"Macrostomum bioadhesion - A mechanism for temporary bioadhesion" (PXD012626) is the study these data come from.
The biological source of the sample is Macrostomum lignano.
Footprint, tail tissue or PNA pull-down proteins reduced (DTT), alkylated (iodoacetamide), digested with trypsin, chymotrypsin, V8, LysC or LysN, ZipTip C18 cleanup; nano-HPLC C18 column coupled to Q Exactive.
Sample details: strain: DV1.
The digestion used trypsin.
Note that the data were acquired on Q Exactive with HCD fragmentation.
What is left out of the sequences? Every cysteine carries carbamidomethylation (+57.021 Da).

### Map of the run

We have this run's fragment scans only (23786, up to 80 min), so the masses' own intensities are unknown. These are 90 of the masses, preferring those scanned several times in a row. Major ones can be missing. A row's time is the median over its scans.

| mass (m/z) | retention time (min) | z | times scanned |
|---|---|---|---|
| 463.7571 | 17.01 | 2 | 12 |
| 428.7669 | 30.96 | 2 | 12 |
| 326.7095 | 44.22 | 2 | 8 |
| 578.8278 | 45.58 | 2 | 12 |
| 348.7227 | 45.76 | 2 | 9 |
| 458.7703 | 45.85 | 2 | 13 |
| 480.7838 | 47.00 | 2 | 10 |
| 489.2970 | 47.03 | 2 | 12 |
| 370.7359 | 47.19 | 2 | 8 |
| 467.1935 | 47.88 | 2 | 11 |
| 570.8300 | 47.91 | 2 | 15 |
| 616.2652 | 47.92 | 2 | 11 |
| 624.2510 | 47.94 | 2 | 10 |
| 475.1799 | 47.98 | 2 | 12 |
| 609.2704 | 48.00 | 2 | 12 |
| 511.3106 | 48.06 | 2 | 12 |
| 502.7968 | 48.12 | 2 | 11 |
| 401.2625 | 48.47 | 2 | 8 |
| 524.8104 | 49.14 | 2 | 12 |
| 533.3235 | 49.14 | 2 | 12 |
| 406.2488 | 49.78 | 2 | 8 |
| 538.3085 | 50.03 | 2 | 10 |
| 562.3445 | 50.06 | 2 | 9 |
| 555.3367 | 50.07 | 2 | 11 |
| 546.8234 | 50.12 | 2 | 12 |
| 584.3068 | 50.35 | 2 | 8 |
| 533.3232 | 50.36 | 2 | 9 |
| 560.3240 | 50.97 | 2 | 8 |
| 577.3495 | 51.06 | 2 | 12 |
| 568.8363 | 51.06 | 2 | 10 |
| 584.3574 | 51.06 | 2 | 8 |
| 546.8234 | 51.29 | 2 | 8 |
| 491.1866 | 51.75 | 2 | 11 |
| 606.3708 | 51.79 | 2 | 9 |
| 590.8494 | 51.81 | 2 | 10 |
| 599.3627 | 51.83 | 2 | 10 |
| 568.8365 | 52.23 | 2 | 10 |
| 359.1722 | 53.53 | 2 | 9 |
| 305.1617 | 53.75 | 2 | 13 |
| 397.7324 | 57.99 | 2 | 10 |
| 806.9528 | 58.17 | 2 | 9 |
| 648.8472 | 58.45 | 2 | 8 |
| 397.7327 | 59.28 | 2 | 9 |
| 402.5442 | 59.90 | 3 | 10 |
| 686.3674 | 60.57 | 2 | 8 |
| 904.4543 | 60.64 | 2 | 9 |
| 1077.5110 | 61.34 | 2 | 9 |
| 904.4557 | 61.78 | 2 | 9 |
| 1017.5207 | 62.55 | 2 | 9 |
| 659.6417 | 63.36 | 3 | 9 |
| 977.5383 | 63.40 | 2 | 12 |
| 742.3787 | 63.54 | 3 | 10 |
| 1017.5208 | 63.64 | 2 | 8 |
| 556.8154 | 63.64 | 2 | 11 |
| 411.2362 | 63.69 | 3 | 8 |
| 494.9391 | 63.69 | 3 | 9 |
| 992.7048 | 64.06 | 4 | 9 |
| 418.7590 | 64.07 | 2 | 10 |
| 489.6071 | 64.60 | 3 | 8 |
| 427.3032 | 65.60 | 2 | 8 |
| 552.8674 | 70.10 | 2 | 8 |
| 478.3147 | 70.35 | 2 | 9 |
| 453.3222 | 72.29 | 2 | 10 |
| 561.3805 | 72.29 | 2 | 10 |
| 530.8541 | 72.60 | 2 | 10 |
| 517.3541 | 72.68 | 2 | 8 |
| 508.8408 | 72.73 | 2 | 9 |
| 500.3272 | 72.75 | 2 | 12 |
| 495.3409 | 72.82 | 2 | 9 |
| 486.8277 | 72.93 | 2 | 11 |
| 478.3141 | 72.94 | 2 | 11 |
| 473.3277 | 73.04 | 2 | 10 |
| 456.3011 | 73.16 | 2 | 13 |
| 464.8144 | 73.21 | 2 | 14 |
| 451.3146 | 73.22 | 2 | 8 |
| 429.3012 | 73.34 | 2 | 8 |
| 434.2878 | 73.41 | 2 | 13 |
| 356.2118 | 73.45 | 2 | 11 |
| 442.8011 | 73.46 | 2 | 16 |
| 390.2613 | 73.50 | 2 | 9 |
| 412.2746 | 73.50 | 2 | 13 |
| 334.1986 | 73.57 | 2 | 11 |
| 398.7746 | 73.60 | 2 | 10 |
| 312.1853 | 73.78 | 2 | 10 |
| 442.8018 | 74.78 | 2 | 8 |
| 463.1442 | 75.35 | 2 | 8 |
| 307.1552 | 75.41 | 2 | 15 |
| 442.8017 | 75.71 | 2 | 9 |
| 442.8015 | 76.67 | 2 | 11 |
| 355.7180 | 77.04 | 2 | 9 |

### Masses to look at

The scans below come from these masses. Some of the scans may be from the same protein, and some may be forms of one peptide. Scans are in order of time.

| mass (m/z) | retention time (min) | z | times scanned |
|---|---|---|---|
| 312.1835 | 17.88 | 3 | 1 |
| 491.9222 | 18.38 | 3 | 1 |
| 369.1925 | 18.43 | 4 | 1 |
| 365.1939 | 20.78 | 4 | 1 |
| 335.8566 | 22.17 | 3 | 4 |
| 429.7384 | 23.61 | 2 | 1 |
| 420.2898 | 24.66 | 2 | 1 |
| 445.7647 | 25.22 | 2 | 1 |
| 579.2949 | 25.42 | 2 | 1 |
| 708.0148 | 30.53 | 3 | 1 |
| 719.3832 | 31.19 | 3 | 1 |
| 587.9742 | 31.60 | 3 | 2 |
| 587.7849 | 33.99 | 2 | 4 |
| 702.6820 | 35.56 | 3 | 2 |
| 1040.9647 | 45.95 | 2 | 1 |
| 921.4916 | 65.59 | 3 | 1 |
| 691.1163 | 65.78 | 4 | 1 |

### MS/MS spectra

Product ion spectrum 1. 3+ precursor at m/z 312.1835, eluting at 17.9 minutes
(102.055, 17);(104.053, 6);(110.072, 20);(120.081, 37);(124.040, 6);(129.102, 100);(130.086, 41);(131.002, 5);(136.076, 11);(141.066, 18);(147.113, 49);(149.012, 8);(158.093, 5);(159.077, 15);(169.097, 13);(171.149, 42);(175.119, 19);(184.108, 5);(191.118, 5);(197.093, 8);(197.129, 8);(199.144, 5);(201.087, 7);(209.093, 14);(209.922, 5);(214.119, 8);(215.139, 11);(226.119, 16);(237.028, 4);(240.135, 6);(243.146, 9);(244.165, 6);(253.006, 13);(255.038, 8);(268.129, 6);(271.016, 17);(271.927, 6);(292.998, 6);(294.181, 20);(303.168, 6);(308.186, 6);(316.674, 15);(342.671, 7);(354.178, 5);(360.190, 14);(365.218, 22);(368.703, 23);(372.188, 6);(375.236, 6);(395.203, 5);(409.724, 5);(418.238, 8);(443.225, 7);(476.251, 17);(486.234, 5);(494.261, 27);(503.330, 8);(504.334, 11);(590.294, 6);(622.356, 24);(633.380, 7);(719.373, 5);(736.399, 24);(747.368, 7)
Fragment annotation:
| m/z | ion |
|---|---|
| 129.102 | y1-H2O+ |
| 147.113 | y1+ |
| 171.149 | a2+ |
| 130.086 | y1-NH3+ |
| 120.081 | imm F |
| 494.261 | y4+ |
| 736.399 | y6+ |
| 622.356 | y5+ |
| 368.703 | y6++ |
| 365.218 | y3+ |
| 294.181 | y2+ |
| 102.055 | imm E |
| 476.251 | y4-H2O+ |
| 360.190 | y6-NH3++ |
| 243.146 | internal-NK |
| 418.238 | y7++ |
| 214.119 | internal-VN |
| 201.087 | internal-EA |
| 443.225 | internal-NKEA |
| 372.188 | internal-NKE |
| 303.168 | y5-NH3++ |
| 199.144 | b2+ |
| 719.373 | y6-NH3+ |
| 409.724 | y7-NH3++ |
| 354.178 | internal-NKE-H2O |
Putative peptide: VVNKEAFK
Confidence: 0.99
From: Large ribosomal subunit protein eL27 (A0A1I8IN02)

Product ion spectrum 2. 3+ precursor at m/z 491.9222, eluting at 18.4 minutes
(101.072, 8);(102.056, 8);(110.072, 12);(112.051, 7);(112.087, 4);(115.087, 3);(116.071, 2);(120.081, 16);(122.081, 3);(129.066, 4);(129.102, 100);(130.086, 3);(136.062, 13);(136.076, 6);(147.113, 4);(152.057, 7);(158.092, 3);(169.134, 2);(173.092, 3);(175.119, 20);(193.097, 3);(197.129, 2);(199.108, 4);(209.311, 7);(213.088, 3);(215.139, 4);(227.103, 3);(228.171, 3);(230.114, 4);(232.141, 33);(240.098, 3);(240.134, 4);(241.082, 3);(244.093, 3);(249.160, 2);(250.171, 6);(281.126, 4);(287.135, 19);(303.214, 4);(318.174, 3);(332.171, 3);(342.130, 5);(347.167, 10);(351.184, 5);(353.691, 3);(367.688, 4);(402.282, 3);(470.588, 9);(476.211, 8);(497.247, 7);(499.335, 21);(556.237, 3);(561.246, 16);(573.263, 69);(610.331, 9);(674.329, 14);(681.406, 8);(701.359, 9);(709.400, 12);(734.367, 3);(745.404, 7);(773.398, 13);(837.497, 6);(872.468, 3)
Fragment annotation:
| m/z | ion |
|---|---|
| 573.263 | y5+ |
| 232.141 | y2+ |
| 175.119 | y1+ |
| 287.135 | y5++ |
| 561.246 | b4+ |
| 674.329 | b5+ |
| 773.398 | b6+ |
| 709.400 | b6-CH4SO+ |
| 347.167 | y3+ |
| 470.588 | parent-CH4SO+++ |
| 610.331 | b5-CH4SO+ |
| 701.359 | y6+ |
| 102.056 | imm E |
| 101.072 | imm Q |
| 476.211 | y4+ |
| 745.404 | a6+ |
| 497.247 | b4-CH4SO+ |
| 837.497 | b7-CH4SO+ |
| 351.184 | y6++ |
| 342.130 | internal-PED |
| 281.126 | b4++ |
| 112.087 | imm R-NH3 |
| 158.092 | y1-NH3+ |
| 556.237 | y5-NH3+ |
Putative peptide: M(+15.99)RQELVKPEDGR
Confidence: 0.99
From: Ras-like GTP-binding protein Rho1 (BOX15_Mlig007467g1, A0A267DTU9)

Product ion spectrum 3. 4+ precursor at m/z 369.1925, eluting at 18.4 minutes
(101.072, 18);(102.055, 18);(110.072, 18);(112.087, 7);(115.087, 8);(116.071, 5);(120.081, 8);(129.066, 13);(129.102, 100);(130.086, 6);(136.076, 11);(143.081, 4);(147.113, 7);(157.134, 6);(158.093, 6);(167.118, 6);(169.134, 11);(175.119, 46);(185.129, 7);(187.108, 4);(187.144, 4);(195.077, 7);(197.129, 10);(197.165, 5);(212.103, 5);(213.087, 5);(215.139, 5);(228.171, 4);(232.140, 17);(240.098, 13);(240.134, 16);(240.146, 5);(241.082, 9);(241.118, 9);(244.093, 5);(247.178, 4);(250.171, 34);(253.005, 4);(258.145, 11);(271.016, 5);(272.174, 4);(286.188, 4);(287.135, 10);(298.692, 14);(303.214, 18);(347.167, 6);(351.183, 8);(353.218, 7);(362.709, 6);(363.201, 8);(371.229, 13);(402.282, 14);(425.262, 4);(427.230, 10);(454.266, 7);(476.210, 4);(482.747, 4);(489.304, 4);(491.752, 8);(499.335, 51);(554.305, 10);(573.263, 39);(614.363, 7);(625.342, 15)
Same neutral mass as scan 2, in a different charge state and at about the same time. The peaks in common include that scan's y1+, y2+, y3+, y4+, y5+, y5++ and y6++.
Fragment annotation:
| m/z | ion |
|---|---|
| 175.119 | y1+ |
| 573.263 | y5+ |
| 101.072 | imm Q |
| 102.055 | imm E |
| 232.140 | y2+ |
| 287.135 | y5++ |
| 351.183 | y6++ |
| 112.087 | imm R-NH3 |
| 158.093 | y1-NH3+ |
| 347.167 | y3+ |
| 240.146 | b2-CH4SO+ |
| 476.210 | y4+ |
Putative peptide: M(+15.99)RQELVKPEDGR
Confidence: 0.99
From: Ras-like GTP-binding protein Rho1 (BOX15_Mlig007467g1, A0A267DTU9)
Likely co-fragmented peptide: KELTQEQDPVKR (4+), giving b2+ 258.145, y2+ 303.214, b3+ 371.229, y3+ 402.282, y4+ 499.335, y5+ 614.363

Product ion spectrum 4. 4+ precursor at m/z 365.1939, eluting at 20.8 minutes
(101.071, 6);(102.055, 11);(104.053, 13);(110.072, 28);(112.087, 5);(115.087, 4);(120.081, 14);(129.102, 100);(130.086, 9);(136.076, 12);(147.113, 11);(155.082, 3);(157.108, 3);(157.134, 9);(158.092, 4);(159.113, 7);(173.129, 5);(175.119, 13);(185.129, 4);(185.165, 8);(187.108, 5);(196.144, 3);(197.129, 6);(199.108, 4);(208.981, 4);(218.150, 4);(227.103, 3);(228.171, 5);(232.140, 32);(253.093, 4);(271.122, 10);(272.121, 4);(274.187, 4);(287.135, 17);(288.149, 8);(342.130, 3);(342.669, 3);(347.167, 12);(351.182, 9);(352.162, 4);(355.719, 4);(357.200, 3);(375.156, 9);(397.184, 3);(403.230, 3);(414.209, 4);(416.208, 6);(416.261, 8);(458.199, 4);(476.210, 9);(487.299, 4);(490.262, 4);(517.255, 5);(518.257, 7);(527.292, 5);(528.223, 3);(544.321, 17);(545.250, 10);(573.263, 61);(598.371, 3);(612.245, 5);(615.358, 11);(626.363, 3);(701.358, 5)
Compared with scan 3, this peptide measures about 15.99 Da lighter. The peaks in common include that scan's y1+, y2+, y3+, y4+, y5+, y5++ and y6++.
Fragment annotation:
| m/z | ion |
|---|---|
| 573.263 | y5+ |
| 232.140 | y2+ |
| 287.135 | y5++ |
| 104.053 | imm M |
| 175.119 | y1+ |
| 347.167 | y3+ |
| 102.055 | imm E |
| 545.250 | b4+ |
| 271.122 | b2-NH3+ |
| 476.210 | y4+ |
| 351.182 | y6++ |
| 288.149 | b2+ |
| 101.071 | imm Q |
| 416.208 | b3+ |
| 517.255 | a4+ |
| 112.087 | imm R-NH3 |
| 701.358 | y6+ |
| 527.292 | internal-RQEL |
| 158.092 | y1-NH3+ |
| 414.209 | internal-RQE |
| 458.199 | y4-H2O+ |
| 157.108 | y1-H2O+ |
| 528.223 | b4-NH3+ |
| 342.669 | y6-NH3++ |
| 342.130 | internal-PED |
Putative peptide: MRQELVKPEDGR
Confidence: 0.99
From: Ras-like GTP-binding protein Rho1 (BOX15_Mlig007467g1, A0A267DTU9)

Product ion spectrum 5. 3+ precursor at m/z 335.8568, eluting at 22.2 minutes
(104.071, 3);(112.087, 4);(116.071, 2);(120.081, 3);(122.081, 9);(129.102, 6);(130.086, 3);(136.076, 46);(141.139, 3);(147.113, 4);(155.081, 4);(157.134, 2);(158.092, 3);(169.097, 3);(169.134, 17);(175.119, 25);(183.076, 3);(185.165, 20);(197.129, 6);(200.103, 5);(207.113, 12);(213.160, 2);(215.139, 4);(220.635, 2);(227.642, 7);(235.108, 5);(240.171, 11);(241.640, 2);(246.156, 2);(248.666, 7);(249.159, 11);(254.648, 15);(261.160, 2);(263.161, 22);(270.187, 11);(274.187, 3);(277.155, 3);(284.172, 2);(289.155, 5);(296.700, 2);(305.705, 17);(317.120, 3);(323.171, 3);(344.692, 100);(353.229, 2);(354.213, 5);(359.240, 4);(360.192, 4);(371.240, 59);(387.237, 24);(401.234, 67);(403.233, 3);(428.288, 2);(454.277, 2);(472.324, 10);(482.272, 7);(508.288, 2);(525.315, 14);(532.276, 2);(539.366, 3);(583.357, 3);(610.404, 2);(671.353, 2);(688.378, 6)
Fragment annotation: no ion series assigned
Putative peptide: unidentified

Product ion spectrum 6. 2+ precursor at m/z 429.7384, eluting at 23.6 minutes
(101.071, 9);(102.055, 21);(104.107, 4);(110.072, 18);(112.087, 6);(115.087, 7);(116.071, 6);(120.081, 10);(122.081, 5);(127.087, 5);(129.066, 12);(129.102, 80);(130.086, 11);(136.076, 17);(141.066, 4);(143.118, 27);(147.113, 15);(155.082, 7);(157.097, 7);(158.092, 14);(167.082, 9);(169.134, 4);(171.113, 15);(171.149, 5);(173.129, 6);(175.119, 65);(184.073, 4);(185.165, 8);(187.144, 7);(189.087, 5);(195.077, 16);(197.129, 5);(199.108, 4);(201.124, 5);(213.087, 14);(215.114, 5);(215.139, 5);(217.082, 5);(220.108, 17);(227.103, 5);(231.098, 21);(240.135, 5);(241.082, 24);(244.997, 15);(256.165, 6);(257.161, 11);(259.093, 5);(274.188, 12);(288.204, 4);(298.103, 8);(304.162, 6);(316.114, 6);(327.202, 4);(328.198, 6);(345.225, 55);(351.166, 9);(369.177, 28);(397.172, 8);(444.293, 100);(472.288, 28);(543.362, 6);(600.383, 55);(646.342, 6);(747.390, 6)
Fragment annotation:
| m/z | ion |
|---|---|
| 444.293 | y4+ |
| 129.102 | internal-GV-CO |
| 175.119 | y1+ |
| 600.383 | y6+ |
| 345.225 | y3+ |
| 143.118 | internal-VA-CO |
| 241.082 | b2-H2O+ |
| 231.098 | a2+ |
| 102.055 | a1+ |
| 171.113 | internal-VA |
| 158.092 | y1-NH3+ |
| 274.188 | y2+ |
| 257.161 | y2-NH3+ |
| 298.103 | b3-H2O+ |
| 397.172 | b4-H2O+ |
| 157.097 | internal-GV |
| 316.114 | b3+ |
| 543.362 | y5+ |
| 328.198 | y3-NH3+ |
| 112.087 | imm R-NH3 |
| 256.165 | internal-GVV |
| 259.093 | b2+ |
| 327.202 | internal-GVVA |
Putative peptide: EEGVVAVR
Confidence: 0.99
From: Eukaryotic translation initiation factor 5A (A0A1I8HX51)

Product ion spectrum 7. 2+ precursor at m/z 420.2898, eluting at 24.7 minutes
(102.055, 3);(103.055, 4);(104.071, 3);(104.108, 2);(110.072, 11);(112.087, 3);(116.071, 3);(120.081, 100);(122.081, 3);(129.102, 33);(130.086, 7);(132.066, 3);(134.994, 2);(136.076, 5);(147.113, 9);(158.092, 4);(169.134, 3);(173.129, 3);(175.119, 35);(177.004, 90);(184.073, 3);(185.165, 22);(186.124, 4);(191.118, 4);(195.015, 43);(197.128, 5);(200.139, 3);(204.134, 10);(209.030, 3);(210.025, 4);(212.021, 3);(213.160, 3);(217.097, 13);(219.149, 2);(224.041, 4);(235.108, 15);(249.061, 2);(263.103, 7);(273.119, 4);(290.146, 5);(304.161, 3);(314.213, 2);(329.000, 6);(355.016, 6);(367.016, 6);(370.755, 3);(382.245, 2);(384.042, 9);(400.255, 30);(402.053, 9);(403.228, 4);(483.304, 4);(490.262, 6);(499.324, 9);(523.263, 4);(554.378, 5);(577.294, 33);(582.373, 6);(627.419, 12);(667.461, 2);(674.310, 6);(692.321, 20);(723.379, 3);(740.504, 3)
Fragment annotation:
| m/z | ion |
|---|---|
| 129.102 | y1-H2O+ |
| 400.255 | y4+ |
| 185.165 | a2+ |
| 627.419 | y6+ |
| 204.134 | y2+ |
| 499.324 | y5+ |
| 147.113 | y1+ |
| 130.086 | y1-NH3+ |
| 186.124 | y2-H2O+ |
| 213.160 | b2+ |
| 370.755 | y7++ |
| 740.504 | y7+ |
| 382.245 | y4-H2O+ |
| 314.213 | y6++ |
Putative peptide: VIKVPVGK
Confidence: 0.99
From: RRM domain-containing protein (BOX15_Mlig020973g1, A0A267H4K0)

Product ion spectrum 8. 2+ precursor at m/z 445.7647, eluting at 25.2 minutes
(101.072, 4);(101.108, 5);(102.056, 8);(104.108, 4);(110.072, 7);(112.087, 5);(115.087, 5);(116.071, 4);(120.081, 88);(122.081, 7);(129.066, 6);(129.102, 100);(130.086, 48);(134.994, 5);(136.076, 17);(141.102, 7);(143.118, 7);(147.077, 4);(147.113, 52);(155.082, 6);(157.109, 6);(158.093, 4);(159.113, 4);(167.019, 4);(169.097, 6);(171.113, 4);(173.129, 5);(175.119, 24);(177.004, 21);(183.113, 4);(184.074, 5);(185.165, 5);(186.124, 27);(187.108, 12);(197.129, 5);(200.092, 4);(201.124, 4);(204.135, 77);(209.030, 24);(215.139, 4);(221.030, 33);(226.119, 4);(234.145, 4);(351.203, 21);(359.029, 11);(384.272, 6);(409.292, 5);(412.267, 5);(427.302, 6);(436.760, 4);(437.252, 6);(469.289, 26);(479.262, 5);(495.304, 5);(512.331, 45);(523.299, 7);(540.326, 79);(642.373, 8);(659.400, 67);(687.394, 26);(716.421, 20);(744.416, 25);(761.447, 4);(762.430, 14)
Fragment annotation:
| m/z | ion |
|---|---|
| 129.102 | y1-H2O+ |
| 120.081 | imm F |
| 540.326 | b6+ |
| 204.135 | y2+ |
| 659.400 | a7+ |
| 147.113 | y1+ |
| 130.086 | y1-NH3+ |
| 512.331 | a6+ |
| 186.124 | y2-H2O+ |
| 687.394 | b7+ |
| 469.289 | b5+ |
| 744.416 | b8+ |
| 351.203 | y3+ |
| 716.421 | a8+ |
| 187.108 | y2-NH3+ |
| 523.299 | b6-NH3+ |
| 384.272 | a4+ |
| 129.066 | internal-GA |
| 437.252 | parent-NH3++ |
| 479.262 | y5+ |
| 112.087 | imm R-NH3 |
| 412.267 | b4+ |
| 101.108 | imm K |
| 436.760 | parent-H2O++ |
| 101.072 | internal-GA-CO |
Putative peptide: RGVVGAFGK
Confidence: 0.99
From: Fibrillar collagen NC1 domain-containing protein (A0A1I8FYA0)

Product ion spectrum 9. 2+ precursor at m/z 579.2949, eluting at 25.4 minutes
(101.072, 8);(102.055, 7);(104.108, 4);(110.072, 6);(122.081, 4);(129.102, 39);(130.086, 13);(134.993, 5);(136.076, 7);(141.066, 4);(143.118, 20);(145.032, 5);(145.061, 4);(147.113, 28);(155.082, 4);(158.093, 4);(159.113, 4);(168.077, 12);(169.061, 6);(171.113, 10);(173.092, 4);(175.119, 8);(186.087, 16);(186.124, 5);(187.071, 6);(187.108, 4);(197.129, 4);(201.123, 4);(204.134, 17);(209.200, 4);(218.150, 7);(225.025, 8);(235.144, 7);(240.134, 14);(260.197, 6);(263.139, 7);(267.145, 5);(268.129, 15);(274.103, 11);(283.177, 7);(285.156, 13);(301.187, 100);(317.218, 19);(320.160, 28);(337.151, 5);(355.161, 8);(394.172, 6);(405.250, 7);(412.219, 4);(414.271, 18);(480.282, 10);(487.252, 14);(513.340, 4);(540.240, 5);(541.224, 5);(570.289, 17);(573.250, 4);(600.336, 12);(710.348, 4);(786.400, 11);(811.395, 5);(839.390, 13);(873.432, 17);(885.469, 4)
Fragment annotation:
| m/z | ion |
|---|---|
| 301.187 | y3+ |
| 129.102 | y1-H2O+ |
| 147.113 | y1+ |
| 143.118 | internal-LG-CO |
| 570.289 | parent-H2O++ |
| 204.134 | y2+ |
| 873.432 | y9+ |
| 186.087 | b2+ |
| 268.129 | b3-NH3+ |
| 487.252 | y5+ |
| 839.390 | b9-H2O+ |
| 130.086 | y1-NH3+ |
| 285.156 | b3+ |
| 168.077 | b2-H2O+ |
| 600.336 | y6+ |
| 274.103 | internal-SGE |
| 786.400 | y8+ |
| 171.113 | internal-LG |
| 355.161 | b4-NH3+ |
| 101.072 | a1+ |
| 283.177 | y3-H2O+ |
| 102.055 | imm E |
| 187.071 | internal-GE |
| 169.061 | b2-NH3+ |
| 186.124 | y2-H2O+ |
| 541.224 | b6-NH3+ |
| 267.145 | b3-H2O+ |
| 540.240 | b6-H2O+ |
| 412.219 | y4-H2O+ |
| 158.093 | a2+ |
| 187.108 | y2-NH3+ |
| 145.061 | internal-SG |
| 155.082 | internal-PG |
| 710.348 | b8-H2O+ |
Putative peptide: QGVSGELGEPGK
Confidence: 0.99
From: Fibrillar collagen NC1 domain-containing protein (A0A1I8FYA0)

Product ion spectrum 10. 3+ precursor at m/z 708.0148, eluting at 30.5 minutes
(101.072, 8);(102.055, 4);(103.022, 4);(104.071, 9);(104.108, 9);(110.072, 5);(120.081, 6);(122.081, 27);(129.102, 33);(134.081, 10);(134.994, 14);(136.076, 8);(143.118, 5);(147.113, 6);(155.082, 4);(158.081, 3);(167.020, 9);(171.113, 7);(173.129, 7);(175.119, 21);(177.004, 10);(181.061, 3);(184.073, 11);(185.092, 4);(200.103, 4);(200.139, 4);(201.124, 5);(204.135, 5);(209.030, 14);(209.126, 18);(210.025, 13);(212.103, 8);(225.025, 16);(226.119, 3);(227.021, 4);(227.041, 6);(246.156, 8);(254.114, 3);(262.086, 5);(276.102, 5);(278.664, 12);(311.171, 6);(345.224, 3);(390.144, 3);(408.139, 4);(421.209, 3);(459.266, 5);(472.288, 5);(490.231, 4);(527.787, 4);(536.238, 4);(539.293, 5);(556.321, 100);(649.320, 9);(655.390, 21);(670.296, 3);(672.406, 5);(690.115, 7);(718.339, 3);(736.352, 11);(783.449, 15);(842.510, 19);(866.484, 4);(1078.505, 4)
Fragment annotation:
| m/z | ion |
|---|---|
| 556.321 | y5+ |
| 175.119 | y1+ |
| 655.390 | y6+ |
| 783.449 | y7+ |
| 278.664 | y5++ |
| 736.352 | b6+ |
| 649.320 | b5+ |
| 136.076 | imm Y |
| 246.156 | y2+ |
| 101.072 | imm Q |
| 311.171 | internal-VPN |
| 539.293 | y5-NH3+ |
| 459.266 | y4+ |
| 536.238 | b4+ |
| 1078.505 | b10+ |
| 866.484 | y8-CH4SO+ |
| 102.055 | imm E |
| 408.139 | internal-YED |
| 670.296 | b12++ |
| 421.209 | b3+ |
| 345.224 | y3+ |
| 390.144 | internal-NM(+15.99)Q |
| 718.339 | b6-H2O+ |
Putative peptide: KYEDISPSSANM(+15.99)QVPNVAR
Confidence: 0.99
From: Eukaryotic translation initiation factor 5A (A0A1I8HX51)

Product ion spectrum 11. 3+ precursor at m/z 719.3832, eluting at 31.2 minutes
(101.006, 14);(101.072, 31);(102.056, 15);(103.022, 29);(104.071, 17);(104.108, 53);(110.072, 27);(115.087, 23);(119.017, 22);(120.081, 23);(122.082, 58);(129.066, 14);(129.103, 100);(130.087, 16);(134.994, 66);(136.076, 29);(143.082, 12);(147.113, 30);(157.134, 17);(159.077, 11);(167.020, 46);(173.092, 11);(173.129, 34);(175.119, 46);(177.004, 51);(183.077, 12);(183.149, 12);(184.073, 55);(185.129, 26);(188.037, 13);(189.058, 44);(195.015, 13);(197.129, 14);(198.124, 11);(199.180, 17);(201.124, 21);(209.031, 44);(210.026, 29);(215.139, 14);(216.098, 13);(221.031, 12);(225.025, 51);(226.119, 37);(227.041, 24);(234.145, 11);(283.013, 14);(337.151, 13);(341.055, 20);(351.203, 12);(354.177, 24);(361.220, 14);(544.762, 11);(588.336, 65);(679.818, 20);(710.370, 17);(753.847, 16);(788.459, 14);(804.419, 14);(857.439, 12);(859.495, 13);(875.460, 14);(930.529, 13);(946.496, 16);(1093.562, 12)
Fragment annotation:
| m/z | ion |
|---|---|
| 129.103 | y1-H2O+ |
| 588.336 | y6+ |
| 101.072 | imm Q |
| 147.113 | y1+ |
| 185.129 | b2+ |
| 157.134 | a2+ |
| 130.087 | y1-NH3+ |
| 804.419 | y17-NH3++ |
| 788.459 | y8+ |
| 930.529 | y10+ |
| 859.495 | y9+ |
| 234.145 | y2+ |
Putative peptide: LAASSTAAAQPQQAATVPSGLSK as its M+1 isotope
Confidence: 0.80
Alternatives: none of these (0.20)
From: WD_REPEATS_REGION domain-containing protein (A0A1I8IBM6), if the peptide is right

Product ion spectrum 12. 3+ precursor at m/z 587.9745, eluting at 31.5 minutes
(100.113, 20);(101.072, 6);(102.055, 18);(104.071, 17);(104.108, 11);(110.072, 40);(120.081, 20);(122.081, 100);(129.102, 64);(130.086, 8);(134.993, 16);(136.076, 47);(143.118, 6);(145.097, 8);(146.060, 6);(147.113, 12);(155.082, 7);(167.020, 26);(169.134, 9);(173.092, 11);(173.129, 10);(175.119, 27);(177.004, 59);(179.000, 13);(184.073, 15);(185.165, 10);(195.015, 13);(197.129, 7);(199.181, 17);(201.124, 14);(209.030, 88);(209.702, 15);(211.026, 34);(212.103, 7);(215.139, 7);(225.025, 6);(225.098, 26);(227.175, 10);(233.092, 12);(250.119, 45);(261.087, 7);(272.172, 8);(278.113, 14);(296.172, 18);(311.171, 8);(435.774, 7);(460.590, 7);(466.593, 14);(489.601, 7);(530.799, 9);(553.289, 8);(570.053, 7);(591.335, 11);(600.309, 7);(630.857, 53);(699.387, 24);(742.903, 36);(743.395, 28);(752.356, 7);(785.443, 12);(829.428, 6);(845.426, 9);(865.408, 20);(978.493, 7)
Fragment annotation:
| m/z | ion |
|---|---|
| 630.857 | y11++ |
| 136.076 | imm Y |
| 250.119 | a2+ |
| 110.072 | imm H |
| 742.903 | y13++ |
| 175.119 | y1+ |
| 699.387 | y12++ |
| 296.172 | y4++ |
| 278.113 | b2+ |
| 466.593 | y12+++ |
| 591.335 | y4+ |
| 530.799 | y9++ |
| 845.426 | y7-NH3+ |
| 272.172 | y2+ |
| 261.087 | b2-NH3+ |
Putative peptide: NYSHSLVVGVDRYPR
Confidence: 0.99
From: Large ribosomal subunit protein eL27 (A0A1I8IN02)

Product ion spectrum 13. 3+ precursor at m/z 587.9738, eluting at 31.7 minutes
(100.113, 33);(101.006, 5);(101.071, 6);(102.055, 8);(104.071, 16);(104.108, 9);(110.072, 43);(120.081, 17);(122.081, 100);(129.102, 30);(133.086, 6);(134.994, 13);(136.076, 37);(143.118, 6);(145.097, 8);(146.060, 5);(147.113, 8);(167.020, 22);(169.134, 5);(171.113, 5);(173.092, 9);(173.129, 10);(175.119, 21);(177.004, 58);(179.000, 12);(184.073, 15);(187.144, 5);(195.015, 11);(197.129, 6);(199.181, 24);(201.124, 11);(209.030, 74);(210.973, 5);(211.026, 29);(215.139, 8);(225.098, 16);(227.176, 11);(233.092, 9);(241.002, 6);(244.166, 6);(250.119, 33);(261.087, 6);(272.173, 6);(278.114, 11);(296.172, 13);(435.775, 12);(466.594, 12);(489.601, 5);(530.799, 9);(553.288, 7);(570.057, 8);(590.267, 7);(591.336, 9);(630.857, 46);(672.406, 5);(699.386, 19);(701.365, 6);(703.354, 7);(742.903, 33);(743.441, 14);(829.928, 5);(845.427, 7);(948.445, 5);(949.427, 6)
Same precursor as scan 12 and at about the same time. Shared peaks include that scan's y2+, y4+, y4++, y9++, y11++, y12++, y12+++ and y13++.
Fragment annotation:
| m/z | ion |
|---|---|
| 630.857 | y11++ |
| 110.072 | imm H |
| 136.076 | imm Y |
| 742.903 | y13++ |
| 250.119 | a2+ |
| 175.119 | y1+ |
| 699.386 | y12++ |
| 296.172 | y4++ |
| 466.594 | y12+++ |
| 278.114 | b2+ |
| 591.336 | y4+ |
| 530.799 | y9++ |
| 845.427 | y7-NH3+ |
| 272.173 | y2+ |
| 261.087 | b2-NH3+ |
Putative peptide: NYSHSLVVGVDRYPR
Confidence: 0.99
From: Large ribosomal subunit protein eL27 (A0A1I8IN02)

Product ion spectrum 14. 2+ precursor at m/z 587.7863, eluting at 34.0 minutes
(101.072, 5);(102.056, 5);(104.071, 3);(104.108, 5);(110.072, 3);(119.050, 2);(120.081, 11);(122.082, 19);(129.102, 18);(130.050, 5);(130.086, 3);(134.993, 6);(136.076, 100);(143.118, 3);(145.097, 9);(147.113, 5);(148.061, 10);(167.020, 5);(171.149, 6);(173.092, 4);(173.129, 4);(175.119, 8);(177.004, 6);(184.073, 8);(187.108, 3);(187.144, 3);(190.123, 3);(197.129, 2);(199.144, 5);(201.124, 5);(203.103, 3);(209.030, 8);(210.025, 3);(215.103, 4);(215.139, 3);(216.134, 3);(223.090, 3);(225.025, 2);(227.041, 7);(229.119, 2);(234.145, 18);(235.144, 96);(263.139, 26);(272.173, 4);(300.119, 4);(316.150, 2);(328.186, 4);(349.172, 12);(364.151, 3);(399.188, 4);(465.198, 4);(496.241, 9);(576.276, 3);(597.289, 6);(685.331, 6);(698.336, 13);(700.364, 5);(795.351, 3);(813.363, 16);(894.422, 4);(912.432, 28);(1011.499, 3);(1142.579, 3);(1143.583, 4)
Fragment annotation:
| m/z | ion |
|---|---|
| 136.076 | imm Y |
| 235.144 | a2+ |
| 912.432 | y8+ |
| 263.139 | b2+ |
| 234.145 | y2+ |
| 129.102 | y1-H2O+ |
| 813.363 | y7+ |
| 698.336 | y6+ |
| 349.172 | y3+ |
| 120.081 | imm F |
| 496.241 | y4+ |
| 597.289 | y5+ |
| 171.149 | internal-VV-CO |
| 199.144 | internal-VV |
| 147.113 | y1+ |
| 215.103 | internal-VD |
| 894.422 | y8-H2O+ |
| 465.198 | internal-DTTF |
| 364.151 | internal-TFD |
| 130.086 | y1-NH3+ |
| 795.351 | y7-H2O+ |
| 1011.499 | y9+ |
| 187.108 | internal-VD-CO |
| 203.103 | internal-TT |
| 216.134 | y2-H2O+ |
| 316.150 | internal-VDT |
Putative peptide: YVVDTTFDSK
Confidence: 0.99
From: Large ribosomal subunit protein eL27 (A0A1I8IN02)

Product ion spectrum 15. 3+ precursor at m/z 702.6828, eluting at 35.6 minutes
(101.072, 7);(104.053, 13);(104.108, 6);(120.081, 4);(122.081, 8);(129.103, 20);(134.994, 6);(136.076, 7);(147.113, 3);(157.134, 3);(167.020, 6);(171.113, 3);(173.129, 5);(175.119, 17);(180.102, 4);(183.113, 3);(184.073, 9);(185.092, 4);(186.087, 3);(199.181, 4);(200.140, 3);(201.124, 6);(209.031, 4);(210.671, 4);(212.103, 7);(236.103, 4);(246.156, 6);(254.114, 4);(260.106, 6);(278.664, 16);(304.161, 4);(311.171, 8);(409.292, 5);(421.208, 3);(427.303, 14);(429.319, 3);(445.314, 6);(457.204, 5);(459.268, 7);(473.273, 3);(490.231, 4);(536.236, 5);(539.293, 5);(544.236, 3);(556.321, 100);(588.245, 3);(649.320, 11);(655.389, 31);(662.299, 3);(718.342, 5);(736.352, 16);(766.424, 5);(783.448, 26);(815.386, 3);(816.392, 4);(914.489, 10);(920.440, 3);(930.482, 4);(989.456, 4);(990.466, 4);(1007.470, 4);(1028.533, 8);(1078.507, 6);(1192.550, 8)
Relative to scan 10, the neutral mass is about 16.00 Da lighter. The peaks in common include that scan's b10+, y1+, y2+, y4+, y5+, y5++, y6+ and y7+. Moved by the same mass, divided by the ion's charge: scan 10's b12++ to 662.299.
Fragment annotation:
| m/z | ion |
|---|---|
| 556.321 | y5+ |
| 655.389 | y6+ |
| 783.448 | y7+ |
| 175.119 | y1+ |
| 278.664 | y5++ |
| 736.352 | b6+ |
| 104.053 | imm M |
| 649.320 | b5+ |
| 914.489 | y8+ |
| 1192.550 | b11+ |
| 1028.533 | y9+ |
| 311.171 | internal-VPN |
| 212.103 | internal-PN |
| 136.076 | imm Y |
| 101.072 | imm Q |
| 459.268 | y4+ |
| 1078.507 | b10+ |
| 246.156 | y2+ |
| 201.124 | internal-IS |
| 260.106 | b4-NH3++ |
| 539.293 | y5-NH3+ |
| 173.129 | internal-IS-CO |
| 766.424 | y7-NH3+ |
| 457.204 | internal-PSSAN |
| 718.342 | b6-H2O+ |
| 536.236 | b4+ |
| 1007.470 | b9+ |
| 185.092 | internal-SP |
| 588.245 | internal-PSSANM |
| 183.113 | internal-IS-H2O |
| 186.087 | internal-AN |
| 920.440 | b8+ |
| 815.386 | b7-H2O+ |
| 662.299 | b12++ |
| 421.208 | b3+ |
| 171.113 | internal-VA |
Putative peptide: KYEDISPSSANMQVPNVAR
Confidence: 0.99
From: Eukaryotic translation initiation factor 5A (A0A1I8HX51)

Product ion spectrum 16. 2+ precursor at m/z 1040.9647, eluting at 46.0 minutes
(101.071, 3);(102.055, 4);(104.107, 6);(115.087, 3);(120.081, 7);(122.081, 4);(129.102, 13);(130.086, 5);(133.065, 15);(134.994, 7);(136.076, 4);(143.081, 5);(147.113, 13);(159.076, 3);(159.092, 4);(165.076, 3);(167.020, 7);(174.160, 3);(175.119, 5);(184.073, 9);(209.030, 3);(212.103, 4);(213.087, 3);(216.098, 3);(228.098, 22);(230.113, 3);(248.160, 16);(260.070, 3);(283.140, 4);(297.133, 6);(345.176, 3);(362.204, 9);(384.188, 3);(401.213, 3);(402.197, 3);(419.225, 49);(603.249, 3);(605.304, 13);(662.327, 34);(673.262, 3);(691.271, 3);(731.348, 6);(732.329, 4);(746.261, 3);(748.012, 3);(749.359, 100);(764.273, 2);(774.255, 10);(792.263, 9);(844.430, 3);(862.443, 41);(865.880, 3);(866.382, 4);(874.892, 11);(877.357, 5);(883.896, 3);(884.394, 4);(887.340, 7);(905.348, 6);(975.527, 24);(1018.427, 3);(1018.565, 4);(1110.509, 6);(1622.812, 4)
Fragment annotation: no ion series assigned
Putative peptide: unknown

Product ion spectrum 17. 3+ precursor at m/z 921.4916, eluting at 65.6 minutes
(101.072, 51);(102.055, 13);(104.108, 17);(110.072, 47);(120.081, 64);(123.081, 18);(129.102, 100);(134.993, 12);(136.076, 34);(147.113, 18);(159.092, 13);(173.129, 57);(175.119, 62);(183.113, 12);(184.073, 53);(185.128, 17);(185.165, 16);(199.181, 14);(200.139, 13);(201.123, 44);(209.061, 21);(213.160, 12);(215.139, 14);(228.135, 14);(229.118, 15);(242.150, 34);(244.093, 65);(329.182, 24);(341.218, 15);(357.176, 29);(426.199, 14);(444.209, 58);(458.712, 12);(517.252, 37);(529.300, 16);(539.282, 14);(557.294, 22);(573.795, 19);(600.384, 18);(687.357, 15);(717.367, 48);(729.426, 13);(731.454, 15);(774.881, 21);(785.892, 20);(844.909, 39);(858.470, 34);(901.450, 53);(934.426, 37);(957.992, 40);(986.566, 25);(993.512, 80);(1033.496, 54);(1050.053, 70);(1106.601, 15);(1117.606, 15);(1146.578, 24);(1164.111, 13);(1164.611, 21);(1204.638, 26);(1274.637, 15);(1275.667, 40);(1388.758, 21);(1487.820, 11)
Fragment annotation:
| m/z | ion |
|---|---|
| 120.081 | imm F |
| 175.119 | y1+ |
| 444.209 | internal-KEEG |
| 1033.496 | b9+ |
| 101.072 | imm Q |
| 1275.667 | y12+ |
| 517.252 | b9++ |
| 934.426 | b8+ |
| 858.470 | y8+ |
| 1204.638 | y11+ |
| 986.566 | y9+ |
| 1146.578 | b10+ |
| 1388.758 | y13+ |
| 573.795 | b10++ |
| 600.384 | y6+ |
| 341.218 | internal-VIQ |
| 1274.637 | b11+ |
| 687.357 | b12++ |
| 1117.606 | y10+ |
| 102.055 | imm E |
| 729.426 | y7+ |
| 458.712 | b8-H2O++ |
| 1487.820 | y14+ |
Putative peptide: RFDADESLVIQVLASMKEEGVVAVR as its M+1 isotope
Confidence: 0.99
From: Eukaryotic translation initiation factor 5A (A0A1I8HX51)

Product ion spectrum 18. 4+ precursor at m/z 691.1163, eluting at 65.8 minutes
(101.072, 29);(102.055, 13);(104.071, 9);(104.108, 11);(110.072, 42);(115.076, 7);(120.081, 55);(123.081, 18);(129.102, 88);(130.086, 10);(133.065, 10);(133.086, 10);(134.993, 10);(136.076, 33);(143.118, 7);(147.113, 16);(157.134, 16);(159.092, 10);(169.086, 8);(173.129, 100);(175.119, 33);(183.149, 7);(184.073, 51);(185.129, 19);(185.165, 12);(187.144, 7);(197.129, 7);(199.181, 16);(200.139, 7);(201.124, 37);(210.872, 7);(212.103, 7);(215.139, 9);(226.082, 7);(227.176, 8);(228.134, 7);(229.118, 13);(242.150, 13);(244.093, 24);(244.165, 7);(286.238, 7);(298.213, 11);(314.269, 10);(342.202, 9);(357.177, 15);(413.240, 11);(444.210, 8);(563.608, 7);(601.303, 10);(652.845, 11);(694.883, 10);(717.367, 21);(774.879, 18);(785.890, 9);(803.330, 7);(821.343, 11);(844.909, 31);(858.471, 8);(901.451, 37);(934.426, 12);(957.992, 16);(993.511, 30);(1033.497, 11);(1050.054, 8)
Fragment annotation:
| m/z | ion |
|---|---|
| 120.081 | imm F |
| 175.119 | y1+ |
| 101.072 | imm Q |
| 102.055 | imm E |
| 934.426 | b8+ |
| 1033.497 | b9+ |
| 821.343 | b7+ |
| 694.883 | y13++ |
| 858.471 | y8+ |
| 803.330 | b7-H2O+ |
Putative peptide: RFDADESLVIQVLASMKEEGVVAVR
Confidence: 0.90
From: Eukaryotic translation initiation factor 5A (A0A1I8HX51)

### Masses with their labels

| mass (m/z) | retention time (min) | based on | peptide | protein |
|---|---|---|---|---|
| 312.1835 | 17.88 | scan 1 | VVNKEAFK | Large ribosomal subunit protein eL27 (A0A1I8IN02) |
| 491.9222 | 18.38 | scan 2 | M(+15.99)RQELVKPEDGR | Ras-like GTP-binding protein Rho1 (A0A267DTU9) |
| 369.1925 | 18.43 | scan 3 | M(+15.99)RQELVKPEDGR | Ras-like GTP-binding protein Rho1 (A0A267DTU9) |
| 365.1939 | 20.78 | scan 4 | MRQELVKPEDGR | Ras-like GTP-binding protein Rho1 (A0A267DTU9) |
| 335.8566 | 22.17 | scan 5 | unassigned | - |
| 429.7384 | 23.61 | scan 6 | EEGVVAVR | Eukaryotic translation initiation factor 5A (A0A1I8HX51) |
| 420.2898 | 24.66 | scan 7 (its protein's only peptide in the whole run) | VIKVPVGK | RRM domain-containing protein (A0A267H4K0) (rests on one peptide) |
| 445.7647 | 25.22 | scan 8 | RGVVGAFGK | Fibrillar collagen NC1 domain-containing protein (A0A1I8FYA0) |
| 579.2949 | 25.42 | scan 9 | QGVSGELGEPGK | Fibrillar collagen NC1 domain-containing protein (A0A1I8FYA0) |
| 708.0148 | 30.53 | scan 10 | KYEDISPSSANM(+15.99)QVPNVAR | Eukaryotic translation initiation factor 5A (A0A1I8HX51) |
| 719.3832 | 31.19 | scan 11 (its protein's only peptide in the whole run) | LAASSTAAAQPQQAATVPSGLSK as its M+1 isotope (uncertain) | WD_REPEATS_REGION domain-containing protein (A0A1I8IBM6), if the peptide is right (rests on one peptide) |
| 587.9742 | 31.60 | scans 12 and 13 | NYSHSLVVGVDRYPR | Large ribosomal subunit protein eL27 (A0A1I8IN02) |
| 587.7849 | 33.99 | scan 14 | YVVDTTFDSK | Large ribosomal subunit protein eL27 (A0A1I8IN02) |
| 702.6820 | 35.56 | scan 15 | KYEDISPSSANMQVPNVAR | Eukaryotic translation initiation factor 5A (A0A1I8HX51) |
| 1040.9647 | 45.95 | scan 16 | unassigned | - |
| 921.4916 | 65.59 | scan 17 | RFDADESLVIQVLASMKEEGVVAVR as its M+1 isotope | Eukaryotic translation initiation factor 5A (A0A1I8HX51) |
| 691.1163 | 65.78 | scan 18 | RFDADESLVIQVLASMKEEGVVAVR | Eukaryotic translation initiation factor 5A (A0A1I8HX51) |

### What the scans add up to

- Scans 1, 12, 13 and 14: 3 peptides of Large ribosomal subunit protein eL27 (A0A1I8IN02). These scans cover residues 112-126 and 160-177 of its 476 residues.
- Scans 6, 10, 15, 17 and 18: 3 peptides of Eukaryotic translation initiation factor 5A (A0A1I8HX51). These scans cover residues 72-90 and 131-155 of its 163 residues.
- Scans 8 and 9: 2 peptides of Fibrillar collagen NC1 domain-containing protein (A0A1I8FYA0). These scans cover residues 617-628 and 774-782 of its 1284 residues.